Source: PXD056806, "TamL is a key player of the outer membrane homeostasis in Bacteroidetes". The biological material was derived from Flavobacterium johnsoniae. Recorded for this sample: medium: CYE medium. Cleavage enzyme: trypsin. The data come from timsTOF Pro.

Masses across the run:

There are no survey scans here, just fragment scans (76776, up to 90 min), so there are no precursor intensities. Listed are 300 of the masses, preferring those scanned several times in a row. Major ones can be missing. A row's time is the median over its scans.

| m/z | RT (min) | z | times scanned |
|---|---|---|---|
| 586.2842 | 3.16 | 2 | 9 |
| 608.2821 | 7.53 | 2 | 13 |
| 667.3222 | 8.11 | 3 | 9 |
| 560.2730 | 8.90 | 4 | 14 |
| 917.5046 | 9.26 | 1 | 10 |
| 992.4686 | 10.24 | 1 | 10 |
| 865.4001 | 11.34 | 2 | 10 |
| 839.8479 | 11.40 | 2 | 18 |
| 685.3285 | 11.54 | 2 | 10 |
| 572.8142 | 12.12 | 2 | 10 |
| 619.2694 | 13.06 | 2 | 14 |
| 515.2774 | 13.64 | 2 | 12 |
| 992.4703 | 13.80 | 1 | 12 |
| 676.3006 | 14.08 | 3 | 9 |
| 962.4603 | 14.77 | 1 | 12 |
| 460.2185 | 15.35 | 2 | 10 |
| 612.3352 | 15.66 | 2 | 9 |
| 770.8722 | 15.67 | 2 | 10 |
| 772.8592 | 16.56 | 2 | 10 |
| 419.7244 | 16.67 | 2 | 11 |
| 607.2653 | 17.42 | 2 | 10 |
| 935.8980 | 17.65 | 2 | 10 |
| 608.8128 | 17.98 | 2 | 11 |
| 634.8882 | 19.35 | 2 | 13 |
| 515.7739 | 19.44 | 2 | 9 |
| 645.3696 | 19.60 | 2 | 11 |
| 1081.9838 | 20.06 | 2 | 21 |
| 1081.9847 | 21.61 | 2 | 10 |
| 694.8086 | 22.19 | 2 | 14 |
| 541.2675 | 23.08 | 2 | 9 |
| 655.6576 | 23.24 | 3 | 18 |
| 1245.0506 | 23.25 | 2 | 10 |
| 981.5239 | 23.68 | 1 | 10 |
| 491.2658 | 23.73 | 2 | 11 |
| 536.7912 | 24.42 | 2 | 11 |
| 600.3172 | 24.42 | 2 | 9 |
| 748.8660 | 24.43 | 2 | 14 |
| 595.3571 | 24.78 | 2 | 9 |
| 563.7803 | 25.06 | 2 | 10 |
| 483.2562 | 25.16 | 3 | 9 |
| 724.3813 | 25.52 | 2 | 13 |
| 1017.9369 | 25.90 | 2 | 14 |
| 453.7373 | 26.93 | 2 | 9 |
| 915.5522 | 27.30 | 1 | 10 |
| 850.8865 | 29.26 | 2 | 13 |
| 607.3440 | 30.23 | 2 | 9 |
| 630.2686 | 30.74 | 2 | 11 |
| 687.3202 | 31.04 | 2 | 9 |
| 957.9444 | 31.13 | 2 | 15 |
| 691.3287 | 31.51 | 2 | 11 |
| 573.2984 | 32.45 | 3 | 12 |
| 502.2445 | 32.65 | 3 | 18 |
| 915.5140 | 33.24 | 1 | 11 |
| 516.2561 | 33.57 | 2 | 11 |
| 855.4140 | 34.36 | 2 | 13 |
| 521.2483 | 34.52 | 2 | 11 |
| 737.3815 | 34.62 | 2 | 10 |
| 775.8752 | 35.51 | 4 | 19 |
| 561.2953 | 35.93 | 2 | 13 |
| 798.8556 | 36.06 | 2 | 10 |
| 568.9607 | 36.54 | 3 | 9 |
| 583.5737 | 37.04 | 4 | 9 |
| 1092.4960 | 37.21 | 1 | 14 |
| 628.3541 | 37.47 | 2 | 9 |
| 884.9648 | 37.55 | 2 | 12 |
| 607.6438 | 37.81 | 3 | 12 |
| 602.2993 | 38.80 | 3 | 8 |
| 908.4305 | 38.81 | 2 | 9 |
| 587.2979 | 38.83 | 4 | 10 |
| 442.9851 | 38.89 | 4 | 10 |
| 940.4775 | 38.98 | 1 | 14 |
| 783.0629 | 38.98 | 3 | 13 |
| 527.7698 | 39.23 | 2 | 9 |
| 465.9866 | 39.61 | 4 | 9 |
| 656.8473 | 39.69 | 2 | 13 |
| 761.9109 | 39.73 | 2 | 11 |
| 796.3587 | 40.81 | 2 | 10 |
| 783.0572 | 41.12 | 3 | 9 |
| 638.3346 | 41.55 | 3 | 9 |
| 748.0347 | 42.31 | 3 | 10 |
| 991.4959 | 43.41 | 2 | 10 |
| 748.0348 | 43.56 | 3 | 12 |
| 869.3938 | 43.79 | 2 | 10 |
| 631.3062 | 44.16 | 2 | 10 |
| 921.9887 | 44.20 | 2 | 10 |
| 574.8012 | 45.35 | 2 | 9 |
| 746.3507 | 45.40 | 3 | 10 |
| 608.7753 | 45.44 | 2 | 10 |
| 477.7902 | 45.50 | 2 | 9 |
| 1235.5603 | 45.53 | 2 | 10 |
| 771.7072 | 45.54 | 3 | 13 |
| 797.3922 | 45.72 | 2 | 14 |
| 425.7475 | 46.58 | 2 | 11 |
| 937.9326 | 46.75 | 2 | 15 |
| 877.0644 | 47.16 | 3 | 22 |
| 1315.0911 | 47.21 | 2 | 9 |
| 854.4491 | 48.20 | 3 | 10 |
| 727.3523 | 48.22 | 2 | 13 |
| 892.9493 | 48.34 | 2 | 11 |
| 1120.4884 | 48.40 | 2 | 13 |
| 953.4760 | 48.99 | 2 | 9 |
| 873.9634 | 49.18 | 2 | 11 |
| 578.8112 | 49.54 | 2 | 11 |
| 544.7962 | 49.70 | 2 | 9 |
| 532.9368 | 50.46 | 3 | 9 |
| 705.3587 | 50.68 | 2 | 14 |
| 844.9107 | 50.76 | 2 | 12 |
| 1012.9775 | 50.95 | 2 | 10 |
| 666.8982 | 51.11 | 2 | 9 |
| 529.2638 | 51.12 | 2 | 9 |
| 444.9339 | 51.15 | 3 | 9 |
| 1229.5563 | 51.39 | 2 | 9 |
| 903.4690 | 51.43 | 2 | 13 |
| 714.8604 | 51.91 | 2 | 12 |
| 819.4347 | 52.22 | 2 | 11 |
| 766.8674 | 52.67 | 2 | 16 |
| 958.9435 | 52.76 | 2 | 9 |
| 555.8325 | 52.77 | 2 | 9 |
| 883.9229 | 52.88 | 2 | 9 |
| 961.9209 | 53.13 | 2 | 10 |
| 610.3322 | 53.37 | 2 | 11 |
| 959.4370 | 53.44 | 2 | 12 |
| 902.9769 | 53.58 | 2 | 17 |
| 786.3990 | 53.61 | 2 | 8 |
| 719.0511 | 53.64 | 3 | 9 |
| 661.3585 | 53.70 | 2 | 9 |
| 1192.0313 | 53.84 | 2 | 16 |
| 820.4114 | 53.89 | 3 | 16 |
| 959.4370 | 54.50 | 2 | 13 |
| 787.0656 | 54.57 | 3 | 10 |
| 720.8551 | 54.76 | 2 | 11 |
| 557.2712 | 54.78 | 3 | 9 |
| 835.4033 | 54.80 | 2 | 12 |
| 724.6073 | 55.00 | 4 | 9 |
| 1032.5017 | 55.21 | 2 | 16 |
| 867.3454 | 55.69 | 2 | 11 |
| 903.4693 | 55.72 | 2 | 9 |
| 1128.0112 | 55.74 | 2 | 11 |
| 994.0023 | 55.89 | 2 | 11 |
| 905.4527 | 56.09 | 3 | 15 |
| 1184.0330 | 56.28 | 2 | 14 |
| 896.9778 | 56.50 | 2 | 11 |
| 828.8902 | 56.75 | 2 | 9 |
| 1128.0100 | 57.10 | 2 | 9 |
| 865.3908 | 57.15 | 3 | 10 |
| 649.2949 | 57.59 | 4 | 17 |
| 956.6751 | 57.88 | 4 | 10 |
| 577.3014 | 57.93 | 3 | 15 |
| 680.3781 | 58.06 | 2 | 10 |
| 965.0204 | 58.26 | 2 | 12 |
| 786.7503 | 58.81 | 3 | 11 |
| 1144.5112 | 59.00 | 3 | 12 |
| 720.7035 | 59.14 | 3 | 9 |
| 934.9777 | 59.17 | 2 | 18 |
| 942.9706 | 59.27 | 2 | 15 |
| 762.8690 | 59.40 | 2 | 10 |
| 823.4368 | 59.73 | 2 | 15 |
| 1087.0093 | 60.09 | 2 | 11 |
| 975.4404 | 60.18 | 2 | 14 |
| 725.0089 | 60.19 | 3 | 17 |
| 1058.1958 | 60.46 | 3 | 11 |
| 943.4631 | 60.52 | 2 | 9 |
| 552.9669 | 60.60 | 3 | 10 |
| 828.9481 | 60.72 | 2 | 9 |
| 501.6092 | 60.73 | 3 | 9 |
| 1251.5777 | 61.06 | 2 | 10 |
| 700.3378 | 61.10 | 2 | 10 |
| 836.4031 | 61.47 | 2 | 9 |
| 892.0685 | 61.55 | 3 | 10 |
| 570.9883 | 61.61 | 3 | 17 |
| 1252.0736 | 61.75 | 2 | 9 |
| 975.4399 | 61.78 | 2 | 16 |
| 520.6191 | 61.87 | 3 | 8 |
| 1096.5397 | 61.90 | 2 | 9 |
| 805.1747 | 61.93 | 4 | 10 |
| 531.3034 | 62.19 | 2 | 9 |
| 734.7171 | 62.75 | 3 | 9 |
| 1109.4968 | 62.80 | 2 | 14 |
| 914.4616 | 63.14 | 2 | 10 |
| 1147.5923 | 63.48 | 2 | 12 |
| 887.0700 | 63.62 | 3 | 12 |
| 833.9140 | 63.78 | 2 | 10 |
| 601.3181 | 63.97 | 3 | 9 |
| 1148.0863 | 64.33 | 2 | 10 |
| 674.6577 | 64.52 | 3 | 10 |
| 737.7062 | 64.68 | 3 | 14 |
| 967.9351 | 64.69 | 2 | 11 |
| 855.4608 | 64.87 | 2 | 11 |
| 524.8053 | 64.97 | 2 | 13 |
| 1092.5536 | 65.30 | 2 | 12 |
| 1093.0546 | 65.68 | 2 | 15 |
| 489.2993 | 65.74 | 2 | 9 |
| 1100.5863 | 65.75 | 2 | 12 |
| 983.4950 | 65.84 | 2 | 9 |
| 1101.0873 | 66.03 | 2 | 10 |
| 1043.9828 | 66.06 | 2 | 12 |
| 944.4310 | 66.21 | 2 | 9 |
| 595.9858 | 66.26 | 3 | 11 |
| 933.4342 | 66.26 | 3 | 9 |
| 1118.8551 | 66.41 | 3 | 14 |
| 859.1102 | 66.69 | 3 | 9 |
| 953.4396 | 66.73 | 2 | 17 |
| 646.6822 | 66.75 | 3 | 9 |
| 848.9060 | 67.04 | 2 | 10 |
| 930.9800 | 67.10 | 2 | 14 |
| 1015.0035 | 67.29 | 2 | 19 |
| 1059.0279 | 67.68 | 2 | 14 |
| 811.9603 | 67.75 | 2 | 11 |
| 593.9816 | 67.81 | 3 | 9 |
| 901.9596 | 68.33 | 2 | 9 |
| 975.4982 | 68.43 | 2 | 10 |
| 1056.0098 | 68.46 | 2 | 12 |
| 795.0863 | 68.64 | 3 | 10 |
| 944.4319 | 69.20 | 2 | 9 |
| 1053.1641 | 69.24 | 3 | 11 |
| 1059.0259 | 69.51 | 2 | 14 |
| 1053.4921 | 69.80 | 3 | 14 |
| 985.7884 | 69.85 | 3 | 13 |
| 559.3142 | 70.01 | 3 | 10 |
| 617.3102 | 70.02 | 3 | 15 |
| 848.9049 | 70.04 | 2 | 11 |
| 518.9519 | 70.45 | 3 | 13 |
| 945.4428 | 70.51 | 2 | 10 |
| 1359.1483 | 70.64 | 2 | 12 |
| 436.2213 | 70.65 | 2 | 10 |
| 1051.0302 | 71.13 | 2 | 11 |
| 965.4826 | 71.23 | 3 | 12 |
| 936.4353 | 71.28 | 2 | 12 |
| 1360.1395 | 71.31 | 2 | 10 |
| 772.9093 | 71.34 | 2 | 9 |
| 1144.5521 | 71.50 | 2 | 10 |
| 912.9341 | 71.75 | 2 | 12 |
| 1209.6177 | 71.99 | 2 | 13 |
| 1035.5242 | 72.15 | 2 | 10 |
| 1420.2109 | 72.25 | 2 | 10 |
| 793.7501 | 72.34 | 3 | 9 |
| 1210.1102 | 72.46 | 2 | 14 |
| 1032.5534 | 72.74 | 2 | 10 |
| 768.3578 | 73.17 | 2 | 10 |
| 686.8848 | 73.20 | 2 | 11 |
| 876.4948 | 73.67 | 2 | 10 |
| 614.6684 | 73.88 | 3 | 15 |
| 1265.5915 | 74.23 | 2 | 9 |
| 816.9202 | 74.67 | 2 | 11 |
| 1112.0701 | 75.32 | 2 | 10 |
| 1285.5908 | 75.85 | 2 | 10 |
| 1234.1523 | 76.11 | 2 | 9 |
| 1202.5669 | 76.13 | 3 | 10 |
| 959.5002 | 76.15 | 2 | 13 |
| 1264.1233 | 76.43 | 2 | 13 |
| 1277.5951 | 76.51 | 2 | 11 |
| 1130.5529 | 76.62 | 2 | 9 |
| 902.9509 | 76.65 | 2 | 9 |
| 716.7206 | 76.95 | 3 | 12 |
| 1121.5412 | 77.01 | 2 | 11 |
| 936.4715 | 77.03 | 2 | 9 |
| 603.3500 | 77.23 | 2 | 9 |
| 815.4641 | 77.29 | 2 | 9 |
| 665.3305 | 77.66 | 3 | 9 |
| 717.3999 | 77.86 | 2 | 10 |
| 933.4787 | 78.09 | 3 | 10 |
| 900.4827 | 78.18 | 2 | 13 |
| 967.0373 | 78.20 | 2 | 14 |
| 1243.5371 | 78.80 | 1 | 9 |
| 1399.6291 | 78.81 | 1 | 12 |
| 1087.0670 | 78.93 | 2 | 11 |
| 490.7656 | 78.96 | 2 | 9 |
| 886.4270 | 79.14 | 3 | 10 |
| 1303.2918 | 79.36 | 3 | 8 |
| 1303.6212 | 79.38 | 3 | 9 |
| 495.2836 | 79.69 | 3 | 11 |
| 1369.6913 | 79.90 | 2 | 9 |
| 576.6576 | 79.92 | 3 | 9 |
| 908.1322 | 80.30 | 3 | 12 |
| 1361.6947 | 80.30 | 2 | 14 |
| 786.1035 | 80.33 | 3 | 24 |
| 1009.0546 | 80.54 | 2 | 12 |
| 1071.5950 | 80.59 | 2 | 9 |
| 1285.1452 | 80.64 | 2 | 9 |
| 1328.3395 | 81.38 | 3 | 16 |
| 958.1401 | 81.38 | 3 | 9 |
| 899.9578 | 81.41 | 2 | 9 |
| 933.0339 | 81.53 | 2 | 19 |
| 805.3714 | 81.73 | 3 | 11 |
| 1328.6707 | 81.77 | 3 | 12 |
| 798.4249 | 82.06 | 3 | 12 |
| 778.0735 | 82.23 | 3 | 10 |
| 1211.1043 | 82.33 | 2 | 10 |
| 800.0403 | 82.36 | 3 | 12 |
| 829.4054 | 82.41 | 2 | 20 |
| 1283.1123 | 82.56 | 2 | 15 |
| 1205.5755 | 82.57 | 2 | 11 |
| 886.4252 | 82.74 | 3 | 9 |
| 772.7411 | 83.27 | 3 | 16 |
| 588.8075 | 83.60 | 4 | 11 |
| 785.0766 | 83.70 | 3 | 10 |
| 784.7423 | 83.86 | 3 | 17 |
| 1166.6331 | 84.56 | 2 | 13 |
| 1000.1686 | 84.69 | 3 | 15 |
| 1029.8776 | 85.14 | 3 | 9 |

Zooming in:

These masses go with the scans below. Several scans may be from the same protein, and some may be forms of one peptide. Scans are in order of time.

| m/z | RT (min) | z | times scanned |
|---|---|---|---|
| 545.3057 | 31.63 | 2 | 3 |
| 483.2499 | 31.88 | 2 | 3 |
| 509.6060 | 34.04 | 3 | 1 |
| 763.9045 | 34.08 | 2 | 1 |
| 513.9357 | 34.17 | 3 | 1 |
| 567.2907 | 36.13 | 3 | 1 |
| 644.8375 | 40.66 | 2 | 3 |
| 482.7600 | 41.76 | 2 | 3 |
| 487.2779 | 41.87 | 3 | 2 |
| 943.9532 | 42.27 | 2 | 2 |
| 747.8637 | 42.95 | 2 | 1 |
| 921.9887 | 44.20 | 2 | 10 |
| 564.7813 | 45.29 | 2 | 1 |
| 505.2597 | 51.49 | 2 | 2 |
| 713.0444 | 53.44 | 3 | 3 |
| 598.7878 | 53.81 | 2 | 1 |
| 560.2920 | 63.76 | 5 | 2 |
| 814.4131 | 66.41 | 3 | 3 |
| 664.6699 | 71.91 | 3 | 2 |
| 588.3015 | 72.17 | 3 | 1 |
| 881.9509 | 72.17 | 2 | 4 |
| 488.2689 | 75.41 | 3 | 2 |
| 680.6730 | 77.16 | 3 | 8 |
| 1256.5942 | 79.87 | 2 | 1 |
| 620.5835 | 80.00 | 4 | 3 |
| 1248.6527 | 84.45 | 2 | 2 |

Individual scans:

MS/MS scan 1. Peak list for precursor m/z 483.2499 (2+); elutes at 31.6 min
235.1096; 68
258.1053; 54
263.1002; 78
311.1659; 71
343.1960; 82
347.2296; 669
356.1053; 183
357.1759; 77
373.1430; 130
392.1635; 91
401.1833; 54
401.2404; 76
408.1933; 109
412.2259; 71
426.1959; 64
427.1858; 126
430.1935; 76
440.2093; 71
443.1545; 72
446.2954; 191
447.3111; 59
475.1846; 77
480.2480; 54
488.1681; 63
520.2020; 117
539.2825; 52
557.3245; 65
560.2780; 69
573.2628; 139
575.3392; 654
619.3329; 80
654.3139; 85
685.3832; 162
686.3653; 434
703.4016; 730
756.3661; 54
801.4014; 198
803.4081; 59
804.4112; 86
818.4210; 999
Ions assigned: y3 = 347.2296, y4 = 446.2954, y5 = 575.3392, y6 = 703.4016, y7 = 818.4210, b2 = 263.1002, b4 = 520.2020, y5-H2O = 557.3245, y6-H2O = 685.3832, y6-NH3 = 686.3653, y6-H2O++ = 343.1960, y7-NH3 = 801.4014, a2 = 235.1096, int QE = 258.1053, int QEV = 357.1759
Leading candidate: FDQEVSLK (very high)

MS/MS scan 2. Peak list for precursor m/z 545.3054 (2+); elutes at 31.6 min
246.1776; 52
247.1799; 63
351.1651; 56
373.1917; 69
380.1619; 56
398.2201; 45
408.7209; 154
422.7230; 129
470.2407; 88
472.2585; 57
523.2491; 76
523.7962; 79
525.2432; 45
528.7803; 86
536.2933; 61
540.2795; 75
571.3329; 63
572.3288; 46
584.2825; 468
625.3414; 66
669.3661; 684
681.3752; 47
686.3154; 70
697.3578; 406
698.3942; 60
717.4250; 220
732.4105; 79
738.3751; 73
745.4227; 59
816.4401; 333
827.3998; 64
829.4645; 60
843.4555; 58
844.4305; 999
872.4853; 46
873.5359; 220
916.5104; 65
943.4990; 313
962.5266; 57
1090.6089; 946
Ions assigned: y2 = 246.1776, y6 = 717.4250, y7 = 873.5359, b4 = 470.2407, b5 = 584.2825, b6 = 697.3578, b7 = 844.4305, b7++ = 422.7230, b8 = 943.4990, b8++ = 472.2585, b7-NH3 = 827.3998, a6 = 669.3661, a7 = 816.4401, prec-H2O++ = 536.2933
Leading candidate: TDRPNLFVK (very high)

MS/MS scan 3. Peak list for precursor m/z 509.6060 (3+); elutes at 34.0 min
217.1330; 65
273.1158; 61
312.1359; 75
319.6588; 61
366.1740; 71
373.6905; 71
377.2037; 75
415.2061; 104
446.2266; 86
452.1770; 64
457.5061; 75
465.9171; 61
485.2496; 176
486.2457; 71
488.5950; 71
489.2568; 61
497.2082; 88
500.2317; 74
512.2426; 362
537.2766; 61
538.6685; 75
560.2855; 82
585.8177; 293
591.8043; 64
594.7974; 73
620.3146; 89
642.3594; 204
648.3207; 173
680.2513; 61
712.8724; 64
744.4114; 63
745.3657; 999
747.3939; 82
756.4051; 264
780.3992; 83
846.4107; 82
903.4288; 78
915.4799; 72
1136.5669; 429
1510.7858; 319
Ions assigned: y6 = 756.4051, y10++ = 585.8177, y11++ = 642.3594, b9++ = 512.2426, b10 = 1136.5669, int HDL = 366.1740
Leading candidate: DQLKQSAHDLMIK (high)
Likely co-fragmented peptide: NGTPYFYR (2+, m/z 509.24): y3 = 485.2496, y5 = 745.3657, y6 = 846.4107, y7 = 903.4288

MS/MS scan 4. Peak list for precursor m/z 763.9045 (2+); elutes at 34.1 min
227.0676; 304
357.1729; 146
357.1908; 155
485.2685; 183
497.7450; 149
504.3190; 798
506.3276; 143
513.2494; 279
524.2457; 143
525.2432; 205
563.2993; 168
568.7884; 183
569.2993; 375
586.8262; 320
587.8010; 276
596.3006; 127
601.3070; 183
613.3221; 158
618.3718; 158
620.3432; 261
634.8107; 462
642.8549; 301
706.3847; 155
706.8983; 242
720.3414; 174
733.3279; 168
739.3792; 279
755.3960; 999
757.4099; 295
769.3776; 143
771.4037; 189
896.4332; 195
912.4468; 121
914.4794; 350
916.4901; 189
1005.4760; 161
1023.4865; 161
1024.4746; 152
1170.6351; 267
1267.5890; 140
Ions assigned: y4 = 504.3190, y8 = 914.4794, y10 = 1170.6351, y12++ = 706.3847, b3 = 357.1729, b4 = 485.2685, b5 = 613.3221, b7 = 771.4037, b9 = 1023.4865, b10++ = 568.7884, b11 = 1267.5890, y6-NH3 = 739.3792, y9-NH3++ = 513.2494, b2-NH3 = 227.0676, b5-NH3 = 596.3006, b9-H2O = 1005.4760, prec-NH3++ = 755.3960
Leading candidate: DQLKQSAHDLMIK (very high)

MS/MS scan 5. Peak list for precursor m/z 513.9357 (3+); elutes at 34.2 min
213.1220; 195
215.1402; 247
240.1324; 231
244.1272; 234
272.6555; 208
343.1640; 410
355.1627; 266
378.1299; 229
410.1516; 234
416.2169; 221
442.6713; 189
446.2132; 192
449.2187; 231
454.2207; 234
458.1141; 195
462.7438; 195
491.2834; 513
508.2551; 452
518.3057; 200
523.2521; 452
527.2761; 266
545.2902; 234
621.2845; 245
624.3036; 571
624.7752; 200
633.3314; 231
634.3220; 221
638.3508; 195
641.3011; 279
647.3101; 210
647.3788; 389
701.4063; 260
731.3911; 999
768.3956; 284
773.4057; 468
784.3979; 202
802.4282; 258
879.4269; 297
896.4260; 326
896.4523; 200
Ions assigned: y4 = 491.2834, y5 = 638.3508, y7 = 896.4260, b2 = 244.1272, b5 = 545.2902, b7 = 773.4057, y7-NH3 = 879.4269, b5-H2O = 527.2761, prec-NH3+++ = 508.2551
Leading candidate: KDTLSVEEFEKSK (very high)
Likely co-fragmented peptide: SKLESSVAITTM(+15.99)GAK (3+, m/z 513.61): y5 = 523.2521, y6 = 624.3036, b7 = 731.3911, b8 = 802.4282

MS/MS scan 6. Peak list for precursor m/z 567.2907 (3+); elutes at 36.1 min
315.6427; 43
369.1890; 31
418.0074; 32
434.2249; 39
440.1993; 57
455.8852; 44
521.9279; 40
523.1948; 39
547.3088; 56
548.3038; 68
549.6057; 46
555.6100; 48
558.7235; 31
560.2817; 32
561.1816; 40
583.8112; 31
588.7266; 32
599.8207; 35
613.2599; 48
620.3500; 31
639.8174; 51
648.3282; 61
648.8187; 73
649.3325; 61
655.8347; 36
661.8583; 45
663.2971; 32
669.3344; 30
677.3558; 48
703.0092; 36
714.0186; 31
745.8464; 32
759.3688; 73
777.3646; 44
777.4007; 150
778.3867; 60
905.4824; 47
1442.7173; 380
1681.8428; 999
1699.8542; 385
Ions assigned: y4 = 434.2249, y5 = 547.3088, y7 = 777.4007, y10++ = 583.8112, y11++ = 648.3282, y12 = 1442.7173, b11++ = 669.3344, y11-NH3++ = 639.8174, prec = 1699.8542
Leading candidate: EKFENFKTELAESK (very high)

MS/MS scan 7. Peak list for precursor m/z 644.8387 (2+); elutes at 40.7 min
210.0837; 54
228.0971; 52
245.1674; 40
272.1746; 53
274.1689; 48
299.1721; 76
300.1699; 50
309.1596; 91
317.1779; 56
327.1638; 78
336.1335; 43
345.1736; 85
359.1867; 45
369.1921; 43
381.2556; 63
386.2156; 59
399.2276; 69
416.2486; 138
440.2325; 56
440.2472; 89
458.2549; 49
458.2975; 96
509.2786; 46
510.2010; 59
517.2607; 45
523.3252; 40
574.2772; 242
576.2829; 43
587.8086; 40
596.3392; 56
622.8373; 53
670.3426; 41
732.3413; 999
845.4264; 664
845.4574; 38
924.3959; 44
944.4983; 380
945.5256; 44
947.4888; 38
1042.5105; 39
Ions assigned: y2 = 272.1746, y3 = 386.2156, y4 = 517.2607, y5 = 574.2772, y7 = 732.3413, y8 = 845.4264, y9 = 944.4983, b4 = 345.1736, y3-NH3 = 369.1921, b3-H2O = 228.0971, b4-H2O = 327.1638
Leading candidate: ASSVVLSAGMNPR (very high)

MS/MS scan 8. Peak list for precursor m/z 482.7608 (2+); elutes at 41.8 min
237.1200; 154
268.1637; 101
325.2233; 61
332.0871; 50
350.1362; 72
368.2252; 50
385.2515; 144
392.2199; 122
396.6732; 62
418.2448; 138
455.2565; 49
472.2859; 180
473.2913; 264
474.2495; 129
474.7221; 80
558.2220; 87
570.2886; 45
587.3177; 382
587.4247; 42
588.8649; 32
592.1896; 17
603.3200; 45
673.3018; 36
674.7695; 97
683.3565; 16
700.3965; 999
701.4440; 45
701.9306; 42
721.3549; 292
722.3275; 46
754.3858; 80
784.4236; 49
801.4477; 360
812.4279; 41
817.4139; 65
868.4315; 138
Ions assigned: y3 = 385.2515, y4 = 472.2859, y5 = 587.3177, y6 = 700.3965, y7 = 801.4477, y3-NH3 = 368.2252, y4-NH3 = 455.2565, y5-NH3 = 570.2886, y7-NH3 = 784.4236, y7-H2O++ = 392.2199, a2 = 237.1200, prec-NH3++ = 474.2495
Leading candidate: YTIDSPIR (very high)

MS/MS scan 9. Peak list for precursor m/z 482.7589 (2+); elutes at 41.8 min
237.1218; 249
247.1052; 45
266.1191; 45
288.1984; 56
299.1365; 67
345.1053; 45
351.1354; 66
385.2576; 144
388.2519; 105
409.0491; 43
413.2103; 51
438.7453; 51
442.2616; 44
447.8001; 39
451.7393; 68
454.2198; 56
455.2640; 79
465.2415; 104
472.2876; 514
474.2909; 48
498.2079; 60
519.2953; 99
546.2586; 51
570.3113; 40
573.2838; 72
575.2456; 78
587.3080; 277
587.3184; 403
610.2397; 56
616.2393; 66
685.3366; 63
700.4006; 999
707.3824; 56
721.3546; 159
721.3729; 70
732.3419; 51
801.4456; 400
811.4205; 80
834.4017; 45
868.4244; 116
The same precursor as scan 8 and at about the same time. Shared peaks include scan 8's y3, y4, y5, y6 and y7.
Ions assigned: y2 = 288.1984, y3 = 385.2576, y4 = 472.2876, y5 = 587.3184, y6 = 700.4006, y7 = 801.4456, y4-NH3 = 455.2640, b2-H2O = 247.1052, a2 = 237.1218
Leading candidate: YTIDSPIR (very high)

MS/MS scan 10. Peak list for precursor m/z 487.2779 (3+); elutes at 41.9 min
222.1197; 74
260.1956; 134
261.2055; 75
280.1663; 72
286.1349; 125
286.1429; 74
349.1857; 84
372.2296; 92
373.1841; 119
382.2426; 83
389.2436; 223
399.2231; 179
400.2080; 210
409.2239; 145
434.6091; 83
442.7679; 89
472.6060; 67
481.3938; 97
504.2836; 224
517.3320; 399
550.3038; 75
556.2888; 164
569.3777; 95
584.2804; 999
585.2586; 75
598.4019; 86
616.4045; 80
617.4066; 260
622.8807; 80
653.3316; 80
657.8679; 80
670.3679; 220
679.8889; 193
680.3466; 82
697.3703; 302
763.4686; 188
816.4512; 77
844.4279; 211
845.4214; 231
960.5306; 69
Against scan 2, this peptide measures about 370.22 Da heavier. Shared peaks include that scan's b5, b6 and b7. Moved by the same mass: that scan's y2 to 616.4045 (y5 here).
Ions assigned: y2 = 260.1956, y3 = 389.2436, y4 = 517.3320, y5 = 616.4045, y6 = 763.4686, y6++ = 382.2426, y11++ = 679.8889, b3 = 373.1841, b5 = 584.2804, b6 = 697.3703, b6++ = 349.1857, b7 = 844.4279, y5-H2O = 598.4019, b6-NH3 = 680.3466, a5 = 556.2888, int FVKE = 504.2836
Leading candidate: TDRPNLFVKELK (very high)

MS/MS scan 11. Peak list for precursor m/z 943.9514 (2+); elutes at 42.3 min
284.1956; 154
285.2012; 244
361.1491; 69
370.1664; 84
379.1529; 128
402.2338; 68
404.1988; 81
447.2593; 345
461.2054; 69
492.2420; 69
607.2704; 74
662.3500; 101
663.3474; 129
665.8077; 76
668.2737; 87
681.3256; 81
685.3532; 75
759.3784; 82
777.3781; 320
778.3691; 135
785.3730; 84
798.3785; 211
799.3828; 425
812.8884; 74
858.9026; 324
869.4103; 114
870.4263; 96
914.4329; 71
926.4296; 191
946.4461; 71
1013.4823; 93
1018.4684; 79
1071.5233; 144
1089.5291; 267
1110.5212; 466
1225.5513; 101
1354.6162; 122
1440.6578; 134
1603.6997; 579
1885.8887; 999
Ions assigned: y7 = 798.3785, y8 = 869.4103, y10 = 1013.4823, y11 = 1110.5212, y12 = 1225.5513, y14 = 1440.6578, y15 = 1603.6997, y16++ = 858.9026, b3 = 284.1956, b4 = 447.2593, b6 = 662.3500, b7 = 777.3781, b10 = 1018.4684, b11 = 1089.5291, b7-H2O = 759.3784, b9-NH3 = 914.4329, b11-H2O = 1071.5233, int LYSQ = 492.2420
Leading candidate: AVLYSQDPGSAPNGGYYK (high)

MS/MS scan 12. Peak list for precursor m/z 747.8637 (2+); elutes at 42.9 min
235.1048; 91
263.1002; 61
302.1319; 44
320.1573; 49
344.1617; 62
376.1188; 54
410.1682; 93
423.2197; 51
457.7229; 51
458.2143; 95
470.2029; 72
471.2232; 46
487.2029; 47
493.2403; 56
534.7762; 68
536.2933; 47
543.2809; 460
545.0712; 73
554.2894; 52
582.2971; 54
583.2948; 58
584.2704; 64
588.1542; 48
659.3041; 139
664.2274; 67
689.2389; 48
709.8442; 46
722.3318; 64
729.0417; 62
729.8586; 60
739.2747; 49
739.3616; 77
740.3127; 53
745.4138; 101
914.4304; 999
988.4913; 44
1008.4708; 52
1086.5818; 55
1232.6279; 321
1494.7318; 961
Ions assigned: y6 = 745.4138, y8 = 988.4913, y9++ = 543.2809, y10 = 1232.6279, b2 = 263.1002, b3 = 410.1682, a2 = 235.1048
Leading candidate: DFFPNENNELKK (high)

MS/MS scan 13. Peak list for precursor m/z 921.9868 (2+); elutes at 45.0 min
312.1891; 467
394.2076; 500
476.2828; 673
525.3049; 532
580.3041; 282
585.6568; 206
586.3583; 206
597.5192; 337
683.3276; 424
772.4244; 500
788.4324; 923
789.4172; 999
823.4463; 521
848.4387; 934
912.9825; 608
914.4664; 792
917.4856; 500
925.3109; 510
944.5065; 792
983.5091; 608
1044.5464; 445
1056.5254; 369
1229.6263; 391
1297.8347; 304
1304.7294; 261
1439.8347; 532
Ions assigned: -
Leading candidate: no confident match

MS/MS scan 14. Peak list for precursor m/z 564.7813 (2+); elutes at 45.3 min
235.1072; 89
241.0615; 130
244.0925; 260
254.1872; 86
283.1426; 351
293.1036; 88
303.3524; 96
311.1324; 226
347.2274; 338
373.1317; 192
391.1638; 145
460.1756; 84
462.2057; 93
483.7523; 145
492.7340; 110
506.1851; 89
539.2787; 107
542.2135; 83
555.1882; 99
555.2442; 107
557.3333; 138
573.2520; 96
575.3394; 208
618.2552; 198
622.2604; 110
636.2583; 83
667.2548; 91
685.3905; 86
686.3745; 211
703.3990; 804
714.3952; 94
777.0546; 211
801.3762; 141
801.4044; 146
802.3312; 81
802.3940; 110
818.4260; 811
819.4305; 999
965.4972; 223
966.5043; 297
Against scan 1, this peptide measures about 163.06 Da heavier. The peaks in common include scan 1's y3, y5, y6 and y7.
Ions assigned: y3 = 347.2274, y5 = 575.3394, y6 = 703.3990, y7 = 818.4260, y8 = 965.4972, y5-H2O = 557.3333, y6-H2O = 685.3905, y6-NH3 = 686.3745, y7-NH3 = 801.4044, a2 = 283.1426, int DQ = 244.0925, int FDQ = 391.1638
Leading candidate: YFDQEVSLK (very high)

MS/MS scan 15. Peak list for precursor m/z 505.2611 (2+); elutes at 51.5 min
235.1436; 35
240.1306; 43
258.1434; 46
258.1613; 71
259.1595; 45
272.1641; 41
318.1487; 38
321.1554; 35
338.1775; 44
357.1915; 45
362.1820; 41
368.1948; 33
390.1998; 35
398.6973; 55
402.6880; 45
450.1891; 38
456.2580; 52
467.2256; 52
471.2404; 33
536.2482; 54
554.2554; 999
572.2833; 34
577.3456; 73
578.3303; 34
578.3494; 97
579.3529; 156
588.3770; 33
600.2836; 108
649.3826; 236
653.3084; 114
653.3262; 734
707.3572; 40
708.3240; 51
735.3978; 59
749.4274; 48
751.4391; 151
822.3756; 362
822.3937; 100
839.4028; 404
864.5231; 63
Ions assigned: y2 = 338.1775, y3 = 467.2256, y4 = 554.2554, y5 = 653.3262, y6 = 839.4028, b3 = 357.1915, b4 = 456.2580, y2-NH3 = 321.1554, y4-H2O = 536.2482, y6-NH3 = 822.3756
Leading candidate: GLWVSEYR (very high)

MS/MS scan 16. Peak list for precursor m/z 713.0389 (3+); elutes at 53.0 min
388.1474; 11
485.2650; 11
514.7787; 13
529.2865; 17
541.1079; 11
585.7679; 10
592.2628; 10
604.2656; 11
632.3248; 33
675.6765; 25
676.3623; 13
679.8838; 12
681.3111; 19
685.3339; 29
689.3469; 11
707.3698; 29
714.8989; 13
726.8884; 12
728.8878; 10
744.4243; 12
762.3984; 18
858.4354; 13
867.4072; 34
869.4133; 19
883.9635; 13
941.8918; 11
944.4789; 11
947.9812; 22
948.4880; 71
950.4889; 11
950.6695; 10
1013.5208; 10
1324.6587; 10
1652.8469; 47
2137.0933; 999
Ions assigned: y5 = 681.3111, y7 = 867.4072, y11 = 1324.6587, y12++ = 726.8884, y13++ = 762.3984, y14 = 1652.8469, y16++ = 947.9812, y16+++ = 632.3248, b4 = 485.2650, b6 = 685.3339, b13++ = 728.8878, prec-NH3+++ = 707.3698, prec = 2137.0933
Leading candidate: LEELEAKKDTLSVEEFEK (high)

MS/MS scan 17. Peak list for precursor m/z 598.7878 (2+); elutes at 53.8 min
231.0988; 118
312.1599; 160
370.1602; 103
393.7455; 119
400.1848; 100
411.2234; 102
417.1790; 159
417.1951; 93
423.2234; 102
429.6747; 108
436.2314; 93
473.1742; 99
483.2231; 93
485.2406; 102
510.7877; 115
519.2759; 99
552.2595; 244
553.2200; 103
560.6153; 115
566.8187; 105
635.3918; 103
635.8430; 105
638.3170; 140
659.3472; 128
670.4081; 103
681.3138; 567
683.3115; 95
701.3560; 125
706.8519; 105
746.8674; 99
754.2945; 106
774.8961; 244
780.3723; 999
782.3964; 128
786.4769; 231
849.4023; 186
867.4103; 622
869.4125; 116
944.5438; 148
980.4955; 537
Ions assigned: y3 = 423.2234, y4 = 552.2595, y5 = 681.3138, y6 = 780.3723, y7 = 867.4103, y8 = 980.4955, b4 = 417.1951, y7-H2O = 849.4023, b3-H2O = 312.1599
Leading candidate: DTLSVEEFEK (very high)

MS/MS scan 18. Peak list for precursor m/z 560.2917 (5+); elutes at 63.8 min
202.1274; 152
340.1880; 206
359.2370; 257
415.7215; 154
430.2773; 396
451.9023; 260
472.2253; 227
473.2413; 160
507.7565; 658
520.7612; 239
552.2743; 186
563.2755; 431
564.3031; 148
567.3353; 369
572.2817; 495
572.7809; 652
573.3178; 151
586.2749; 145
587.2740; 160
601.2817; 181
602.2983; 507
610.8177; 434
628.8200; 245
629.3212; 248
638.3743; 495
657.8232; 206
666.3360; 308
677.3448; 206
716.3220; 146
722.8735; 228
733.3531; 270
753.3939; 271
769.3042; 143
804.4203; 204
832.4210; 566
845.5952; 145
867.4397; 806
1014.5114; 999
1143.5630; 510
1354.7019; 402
Ions assigned: y3 = 359.2370, y4 = 430.2773, y5 = 567.3353, y6 = 638.3743, y7 = 753.3939, y8 = 867.4397, y9 = 1014.5114, y9++ = 507.7565, y10 = 1143.5630, y10++ = 572.2817, y11++ = 628.8200, y12++ = 677.3448, y12+++ = 451.9023, b5 = 586.2749, b6 = 733.3531, b7 = 832.4210, b10++ = 602.2983, b11++ = 666.3360, b12++ = 722.8735, y10-H2O++ = 563.2755, b3-NH3 = 340.1880, b6-NH3 = 716.3220, b11-NH3++ = 657.8232, a7 = 804.4203, y10++ 13C = 572.7809, y11++ 13C = 629.3212
Leading candidate: LDKDNFVKNEQLPIEFNDAHAALR (very high)

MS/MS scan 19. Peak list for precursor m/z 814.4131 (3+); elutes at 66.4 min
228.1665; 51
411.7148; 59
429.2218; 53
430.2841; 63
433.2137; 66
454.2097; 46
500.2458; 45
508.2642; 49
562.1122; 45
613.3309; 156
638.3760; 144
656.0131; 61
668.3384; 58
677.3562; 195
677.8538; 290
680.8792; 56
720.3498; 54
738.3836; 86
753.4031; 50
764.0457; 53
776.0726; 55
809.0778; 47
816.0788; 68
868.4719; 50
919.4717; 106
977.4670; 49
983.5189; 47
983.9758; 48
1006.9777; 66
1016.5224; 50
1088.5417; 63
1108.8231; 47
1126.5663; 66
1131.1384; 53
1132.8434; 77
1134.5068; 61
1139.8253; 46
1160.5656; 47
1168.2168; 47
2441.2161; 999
Compared with scan 18, the neutral mass is about 356.20 Da lighter. Shared peaks include that scan's y4, y6, y7 and y12++.
Ions assigned: y4 = 430.2841, y6 = 638.3760, y7 = 753.4031, y12++ = 677.3562, y16++ = 919.4717, y17++ = 983.5189, y20+++ = 776.0726, b9 = 1088.5417, y12-H2O++ = 668.3384, y12++ 13C = 677.8538
Leading candidate: DNFVKNEQLPIEFNDAHAALR (high)

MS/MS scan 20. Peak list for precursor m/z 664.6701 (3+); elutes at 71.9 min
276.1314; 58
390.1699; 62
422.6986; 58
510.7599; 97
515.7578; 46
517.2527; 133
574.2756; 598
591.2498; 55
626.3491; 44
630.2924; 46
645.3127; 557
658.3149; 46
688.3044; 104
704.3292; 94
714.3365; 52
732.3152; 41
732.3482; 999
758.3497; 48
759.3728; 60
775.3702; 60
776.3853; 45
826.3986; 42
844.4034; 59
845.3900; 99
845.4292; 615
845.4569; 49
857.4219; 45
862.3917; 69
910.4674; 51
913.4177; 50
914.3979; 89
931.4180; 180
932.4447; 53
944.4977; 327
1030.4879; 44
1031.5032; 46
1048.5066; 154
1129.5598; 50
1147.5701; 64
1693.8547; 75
Relative to scan 7, the neutral mass is about 703.33 Da heavier. Recurring here: scan 7's y4, y5, y7, y8 and y9. Shifted by that mass: scan 7's b4 to 1048.5066 (b11 here).
Ions assigned: y4 = 517.2527, y5 = 574.2756, y6 = 645.3127, y7 = 732.3482, y8 = 845.4292, y9 = 944.4977, b3 = 276.1314, b4 = 390.1699, b6 = 591.2498, b7 = 704.3292, b8 = 775.3702, b9 = 862.3917, b11 = 1048.5066, b12 = 1147.5701, y7-H2O = 714.3365, b8-NH3 = 758.3497, b9-H2O = 844.4034, b9-NH3 = 845.3900, b10-H2O = 931.4180, b11-H2O = 1030.4879, b12-H2O = 1129.5598
Leading candidate: GFANSNLASSVVLSAGMNPR (very high)

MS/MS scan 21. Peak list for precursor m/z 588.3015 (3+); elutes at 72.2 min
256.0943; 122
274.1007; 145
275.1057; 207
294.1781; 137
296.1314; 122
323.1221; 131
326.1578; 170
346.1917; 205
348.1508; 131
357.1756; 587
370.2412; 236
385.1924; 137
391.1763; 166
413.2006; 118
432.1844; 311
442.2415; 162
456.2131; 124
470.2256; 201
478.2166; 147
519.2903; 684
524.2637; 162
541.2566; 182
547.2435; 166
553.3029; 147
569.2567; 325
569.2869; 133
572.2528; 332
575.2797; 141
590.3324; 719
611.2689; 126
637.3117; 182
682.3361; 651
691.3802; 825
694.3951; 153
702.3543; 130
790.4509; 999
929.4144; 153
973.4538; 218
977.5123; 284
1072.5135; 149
Ions assigned: y4 = 519.2903, y5 = 590.3324, y6 = 691.3802, y6++ = 346.1917, y7 = 790.4509, b3 = 357.1756, b9 = 973.4538, b10 = 1072.5135, y3-H2O = 370.2412, b5-H2O = 569.2567, b6-H2O = 682.3361, int SGE-H2O = 256.0943, int SGE = 274.1007
Leading candidate: NEIETISGEVTAMQIK (high)

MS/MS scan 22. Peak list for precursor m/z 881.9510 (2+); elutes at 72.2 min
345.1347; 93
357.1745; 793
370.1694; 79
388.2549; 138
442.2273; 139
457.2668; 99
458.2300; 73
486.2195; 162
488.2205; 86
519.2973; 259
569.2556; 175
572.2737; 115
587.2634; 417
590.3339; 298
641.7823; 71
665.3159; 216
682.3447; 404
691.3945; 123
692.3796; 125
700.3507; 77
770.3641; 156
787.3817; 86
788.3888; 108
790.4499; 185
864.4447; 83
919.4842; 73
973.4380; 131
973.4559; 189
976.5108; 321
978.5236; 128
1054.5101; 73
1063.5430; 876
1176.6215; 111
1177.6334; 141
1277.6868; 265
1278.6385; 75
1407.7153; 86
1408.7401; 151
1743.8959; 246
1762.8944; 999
Same neutral mass as scan 21, in a different charge state and at about the same time. Shared peaks include scan 21's b3, b9, y4, y5 and y7.
Ions assigned: y3 = 388.2549, y4 = 519.2973, y5 = 590.3339, y7 = 790.4499, y8 = 919.4842, y9 = 976.5108, y10 = 1063.5430, y11 = 1176.6215, y12 = 1277.6868, b3 = 357.1745, b4 = 486.2195, b5 = 587.2634, b6 = 700.3507, b7 = 787.3817, b9 = 973.4559, b5-H2O = 569.2556, b6-H2O = 682.3447, b7-NH3 = 770.3641, b10-H2O = 1054.5101, prec = 1762.8944, int IETI = 457.2668, y11 13C = 1177.6334
Leading candidate: NEIETISGEVTAMQIK (very high)

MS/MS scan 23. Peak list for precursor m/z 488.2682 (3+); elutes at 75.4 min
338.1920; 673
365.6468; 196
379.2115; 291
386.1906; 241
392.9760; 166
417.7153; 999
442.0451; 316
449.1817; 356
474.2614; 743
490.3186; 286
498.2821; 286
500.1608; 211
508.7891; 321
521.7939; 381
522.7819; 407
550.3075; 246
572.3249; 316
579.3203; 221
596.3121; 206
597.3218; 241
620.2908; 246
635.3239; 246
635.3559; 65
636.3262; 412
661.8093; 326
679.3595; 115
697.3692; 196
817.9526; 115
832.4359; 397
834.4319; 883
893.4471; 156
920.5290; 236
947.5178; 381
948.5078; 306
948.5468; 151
Ions assigned: b5 = 550.3075, b6 = 697.3692, b7 = 834.4319, b7++ = 417.7153, b8 = 947.5178, b8++ = 474.2614, b9++ = 522.7819, b10++ = 572.3249, b6-H2O = 679.3595
Leading candidate: TPLHTFHIPVMGL (very high)

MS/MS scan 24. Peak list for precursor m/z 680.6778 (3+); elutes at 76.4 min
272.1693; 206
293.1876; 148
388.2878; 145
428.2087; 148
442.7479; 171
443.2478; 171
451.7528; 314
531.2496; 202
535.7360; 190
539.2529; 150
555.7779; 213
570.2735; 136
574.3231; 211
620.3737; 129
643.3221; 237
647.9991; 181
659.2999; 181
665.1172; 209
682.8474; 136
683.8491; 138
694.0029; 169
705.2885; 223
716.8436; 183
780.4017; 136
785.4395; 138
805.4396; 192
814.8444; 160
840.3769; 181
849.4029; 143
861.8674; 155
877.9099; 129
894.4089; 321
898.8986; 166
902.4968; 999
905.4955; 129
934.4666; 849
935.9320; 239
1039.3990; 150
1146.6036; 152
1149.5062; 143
Ions assigned: y3 = 388.2878, y7 = 805.4396, y8 = 902.4968, y8++ = 451.7528, y10 = 1146.6036, y12++ = 682.8474, y15++ = 877.9099, y16++ = 934.4666, b8 = 894.4089, y8-H2O++ = 442.7479, b6-NH3 = 659.2999, y8-H2O++ 13C = 443.2478
Leading candidate: TALENFMSMLPNTSDIKK (high)

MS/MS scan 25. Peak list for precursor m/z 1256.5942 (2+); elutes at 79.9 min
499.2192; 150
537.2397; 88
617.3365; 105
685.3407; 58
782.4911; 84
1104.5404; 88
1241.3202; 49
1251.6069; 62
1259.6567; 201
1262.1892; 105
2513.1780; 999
Ions assigned: y5 = 617.3365, y9 = 1104.5404, y10 = 1251.6069
Leading candidate: LFGYFENFKDFFPNENNELK (low)

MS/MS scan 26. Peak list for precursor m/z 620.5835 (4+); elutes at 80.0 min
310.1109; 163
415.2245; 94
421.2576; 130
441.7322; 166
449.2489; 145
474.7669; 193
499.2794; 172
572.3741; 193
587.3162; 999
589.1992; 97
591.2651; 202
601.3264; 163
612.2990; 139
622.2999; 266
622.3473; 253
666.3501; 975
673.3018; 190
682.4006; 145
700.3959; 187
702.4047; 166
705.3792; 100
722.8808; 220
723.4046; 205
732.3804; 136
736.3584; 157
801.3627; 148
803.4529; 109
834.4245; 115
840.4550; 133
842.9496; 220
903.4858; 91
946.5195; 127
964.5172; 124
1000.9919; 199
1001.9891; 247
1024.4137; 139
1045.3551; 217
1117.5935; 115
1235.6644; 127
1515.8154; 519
Ions assigned: y5 = 587.3162, y6 = 700.3959, y8 = 964.5172, b4 = 449.2489, b7 = 834.4245, b12++ = 666.3501, b13++ = 722.8808, b14 = 1515.8154, y6-H2O = 682.4006, a4 = 421.2576
Leading candidate: TPLHTFHIPVMGLAYTIDSPIR (high)

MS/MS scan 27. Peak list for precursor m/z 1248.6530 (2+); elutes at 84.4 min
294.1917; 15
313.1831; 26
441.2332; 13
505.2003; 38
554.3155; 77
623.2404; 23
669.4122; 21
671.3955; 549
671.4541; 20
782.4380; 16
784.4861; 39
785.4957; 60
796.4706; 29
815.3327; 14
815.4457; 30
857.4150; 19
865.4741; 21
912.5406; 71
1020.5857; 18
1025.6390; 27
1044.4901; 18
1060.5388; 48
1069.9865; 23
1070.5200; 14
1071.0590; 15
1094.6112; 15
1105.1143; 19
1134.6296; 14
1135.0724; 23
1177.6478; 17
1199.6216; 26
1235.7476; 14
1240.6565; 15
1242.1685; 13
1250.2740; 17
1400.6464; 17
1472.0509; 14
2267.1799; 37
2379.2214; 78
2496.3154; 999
Ions assigned: y6 = 671.3955, y7 = 784.4861, y8 = 912.5406, y9 = 1025.6390, b4 = 505.2003, b6 = 815.3327, b8 = 1044.4901, b11 = 1400.6464, b20 = 2379.2214, b18-NH3++ = 1060.5388, prec = 2496.3154, int PTLE = 441.2332, int PTLEL = 554.3155
Leading candidate: NQFDFYKTELNAIQIPTLELV (high)

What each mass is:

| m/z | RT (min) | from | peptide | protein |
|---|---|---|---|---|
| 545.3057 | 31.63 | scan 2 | TDRPNLFVK | Uncharacterized protein (A5FMM2) |
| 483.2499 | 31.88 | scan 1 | FDQEVSLK | Uncharacterized protein (A5FMM2) |
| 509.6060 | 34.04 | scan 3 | DQLKQSAHDLMIK | Uncharacterized protein (A5FMM2) |
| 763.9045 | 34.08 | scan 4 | DQLKQSAHDLMIK | Uncharacterized protein (A5FMM2) |
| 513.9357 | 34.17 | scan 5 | KDTLSVEEFEKSK | Uncharacterized protein (A5FMM2) |
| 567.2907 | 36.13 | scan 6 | EKFENFKTELAESK | Uncharacterized protein (A5FMM2) |
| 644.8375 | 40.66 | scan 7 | ASSVVLSAGMNPR | Uncharacterized protein (A5FMM2) |
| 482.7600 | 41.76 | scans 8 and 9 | YTIDSPIR | Uncharacterized protein (A5FMM2) |
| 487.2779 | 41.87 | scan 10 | TDRPNLFVKELK | Uncharacterized protein (A5FMM2) |
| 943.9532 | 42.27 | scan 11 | AVLYSQDPGSAPNGGYYK | Periplasmic chaperone for outer membrane proteins SurA (A0A1M5U7T8) |
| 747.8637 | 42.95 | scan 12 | DFFPNENNELKK | Uncharacterized protein (A5FMM2) |
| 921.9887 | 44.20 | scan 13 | unknown | - |
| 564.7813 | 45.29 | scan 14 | YFDQEVSLK | Uncharacterized protein (A5FMM2) |
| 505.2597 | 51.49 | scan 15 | GLWVSEYR | Uncharacterized protein (A5FMM2) |
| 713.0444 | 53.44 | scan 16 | LEELEAKKDTLSVEEFEK | Uncharacterized protein (A5FMM2) |
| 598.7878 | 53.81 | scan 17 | DTLSVEEFEK | Uncharacterized protein (A5FMM2) |
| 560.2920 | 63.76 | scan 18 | LDKDNFVKNEQLPIEFNDAHAALR | Uncharacterized protein (A5FMM2) |
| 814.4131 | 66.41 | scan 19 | DNFVKNEQLPIEFNDAHAALR | Uncharacterized protein (A5FMM2) |
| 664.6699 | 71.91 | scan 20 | GFANSNLASSVVLSAGMNPR | Uncharacterized protein (A5FMM2) |
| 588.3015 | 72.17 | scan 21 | NEIETISGEVTAMQIK | Uncharacterized protein (A5FMM2) |
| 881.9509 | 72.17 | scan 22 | NEIETISGEVTAMQIK | Uncharacterized protein (A5FMM2) |
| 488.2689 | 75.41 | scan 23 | TPLHTFHIPVMGL | Uncharacterized protein (A5FMM2) |
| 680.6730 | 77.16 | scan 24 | TALENFMSMLPNTSDIKK | Uncharacterized protein (A5FMM2) |
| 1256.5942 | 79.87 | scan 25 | LFGYFENFKDFFPNENNELK (uncertain) | Uncharacterized protein (A5FMM2), if the peptide is right |
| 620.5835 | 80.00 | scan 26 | TPLHTFHIPVMGLAYTIDSPIR | Uncharacterized protein (A5FMM2) |
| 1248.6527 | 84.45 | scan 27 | NQFDFYKTELNAIQIPTLELV | Uncharacterized protein (A5FMM2) |

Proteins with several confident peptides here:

- Scans 1, 2, 3, 4, 5, 6, 7, 8, 9, 10, 12, 14, 15, 16, 17, 18, 19, 20, 21, 22, 23, 24, 26 and 27: 21 peptides of Uncharacterized protein (Fjoh_0504, A5FMM2). These scans cover residues 4-25, 86-117, 154-197, 207-218, 241-248, 279-291, 429-448, 490-498, 513-524, 532-547 and 582-602 of its 602 residues. Scan 25 may belong here too.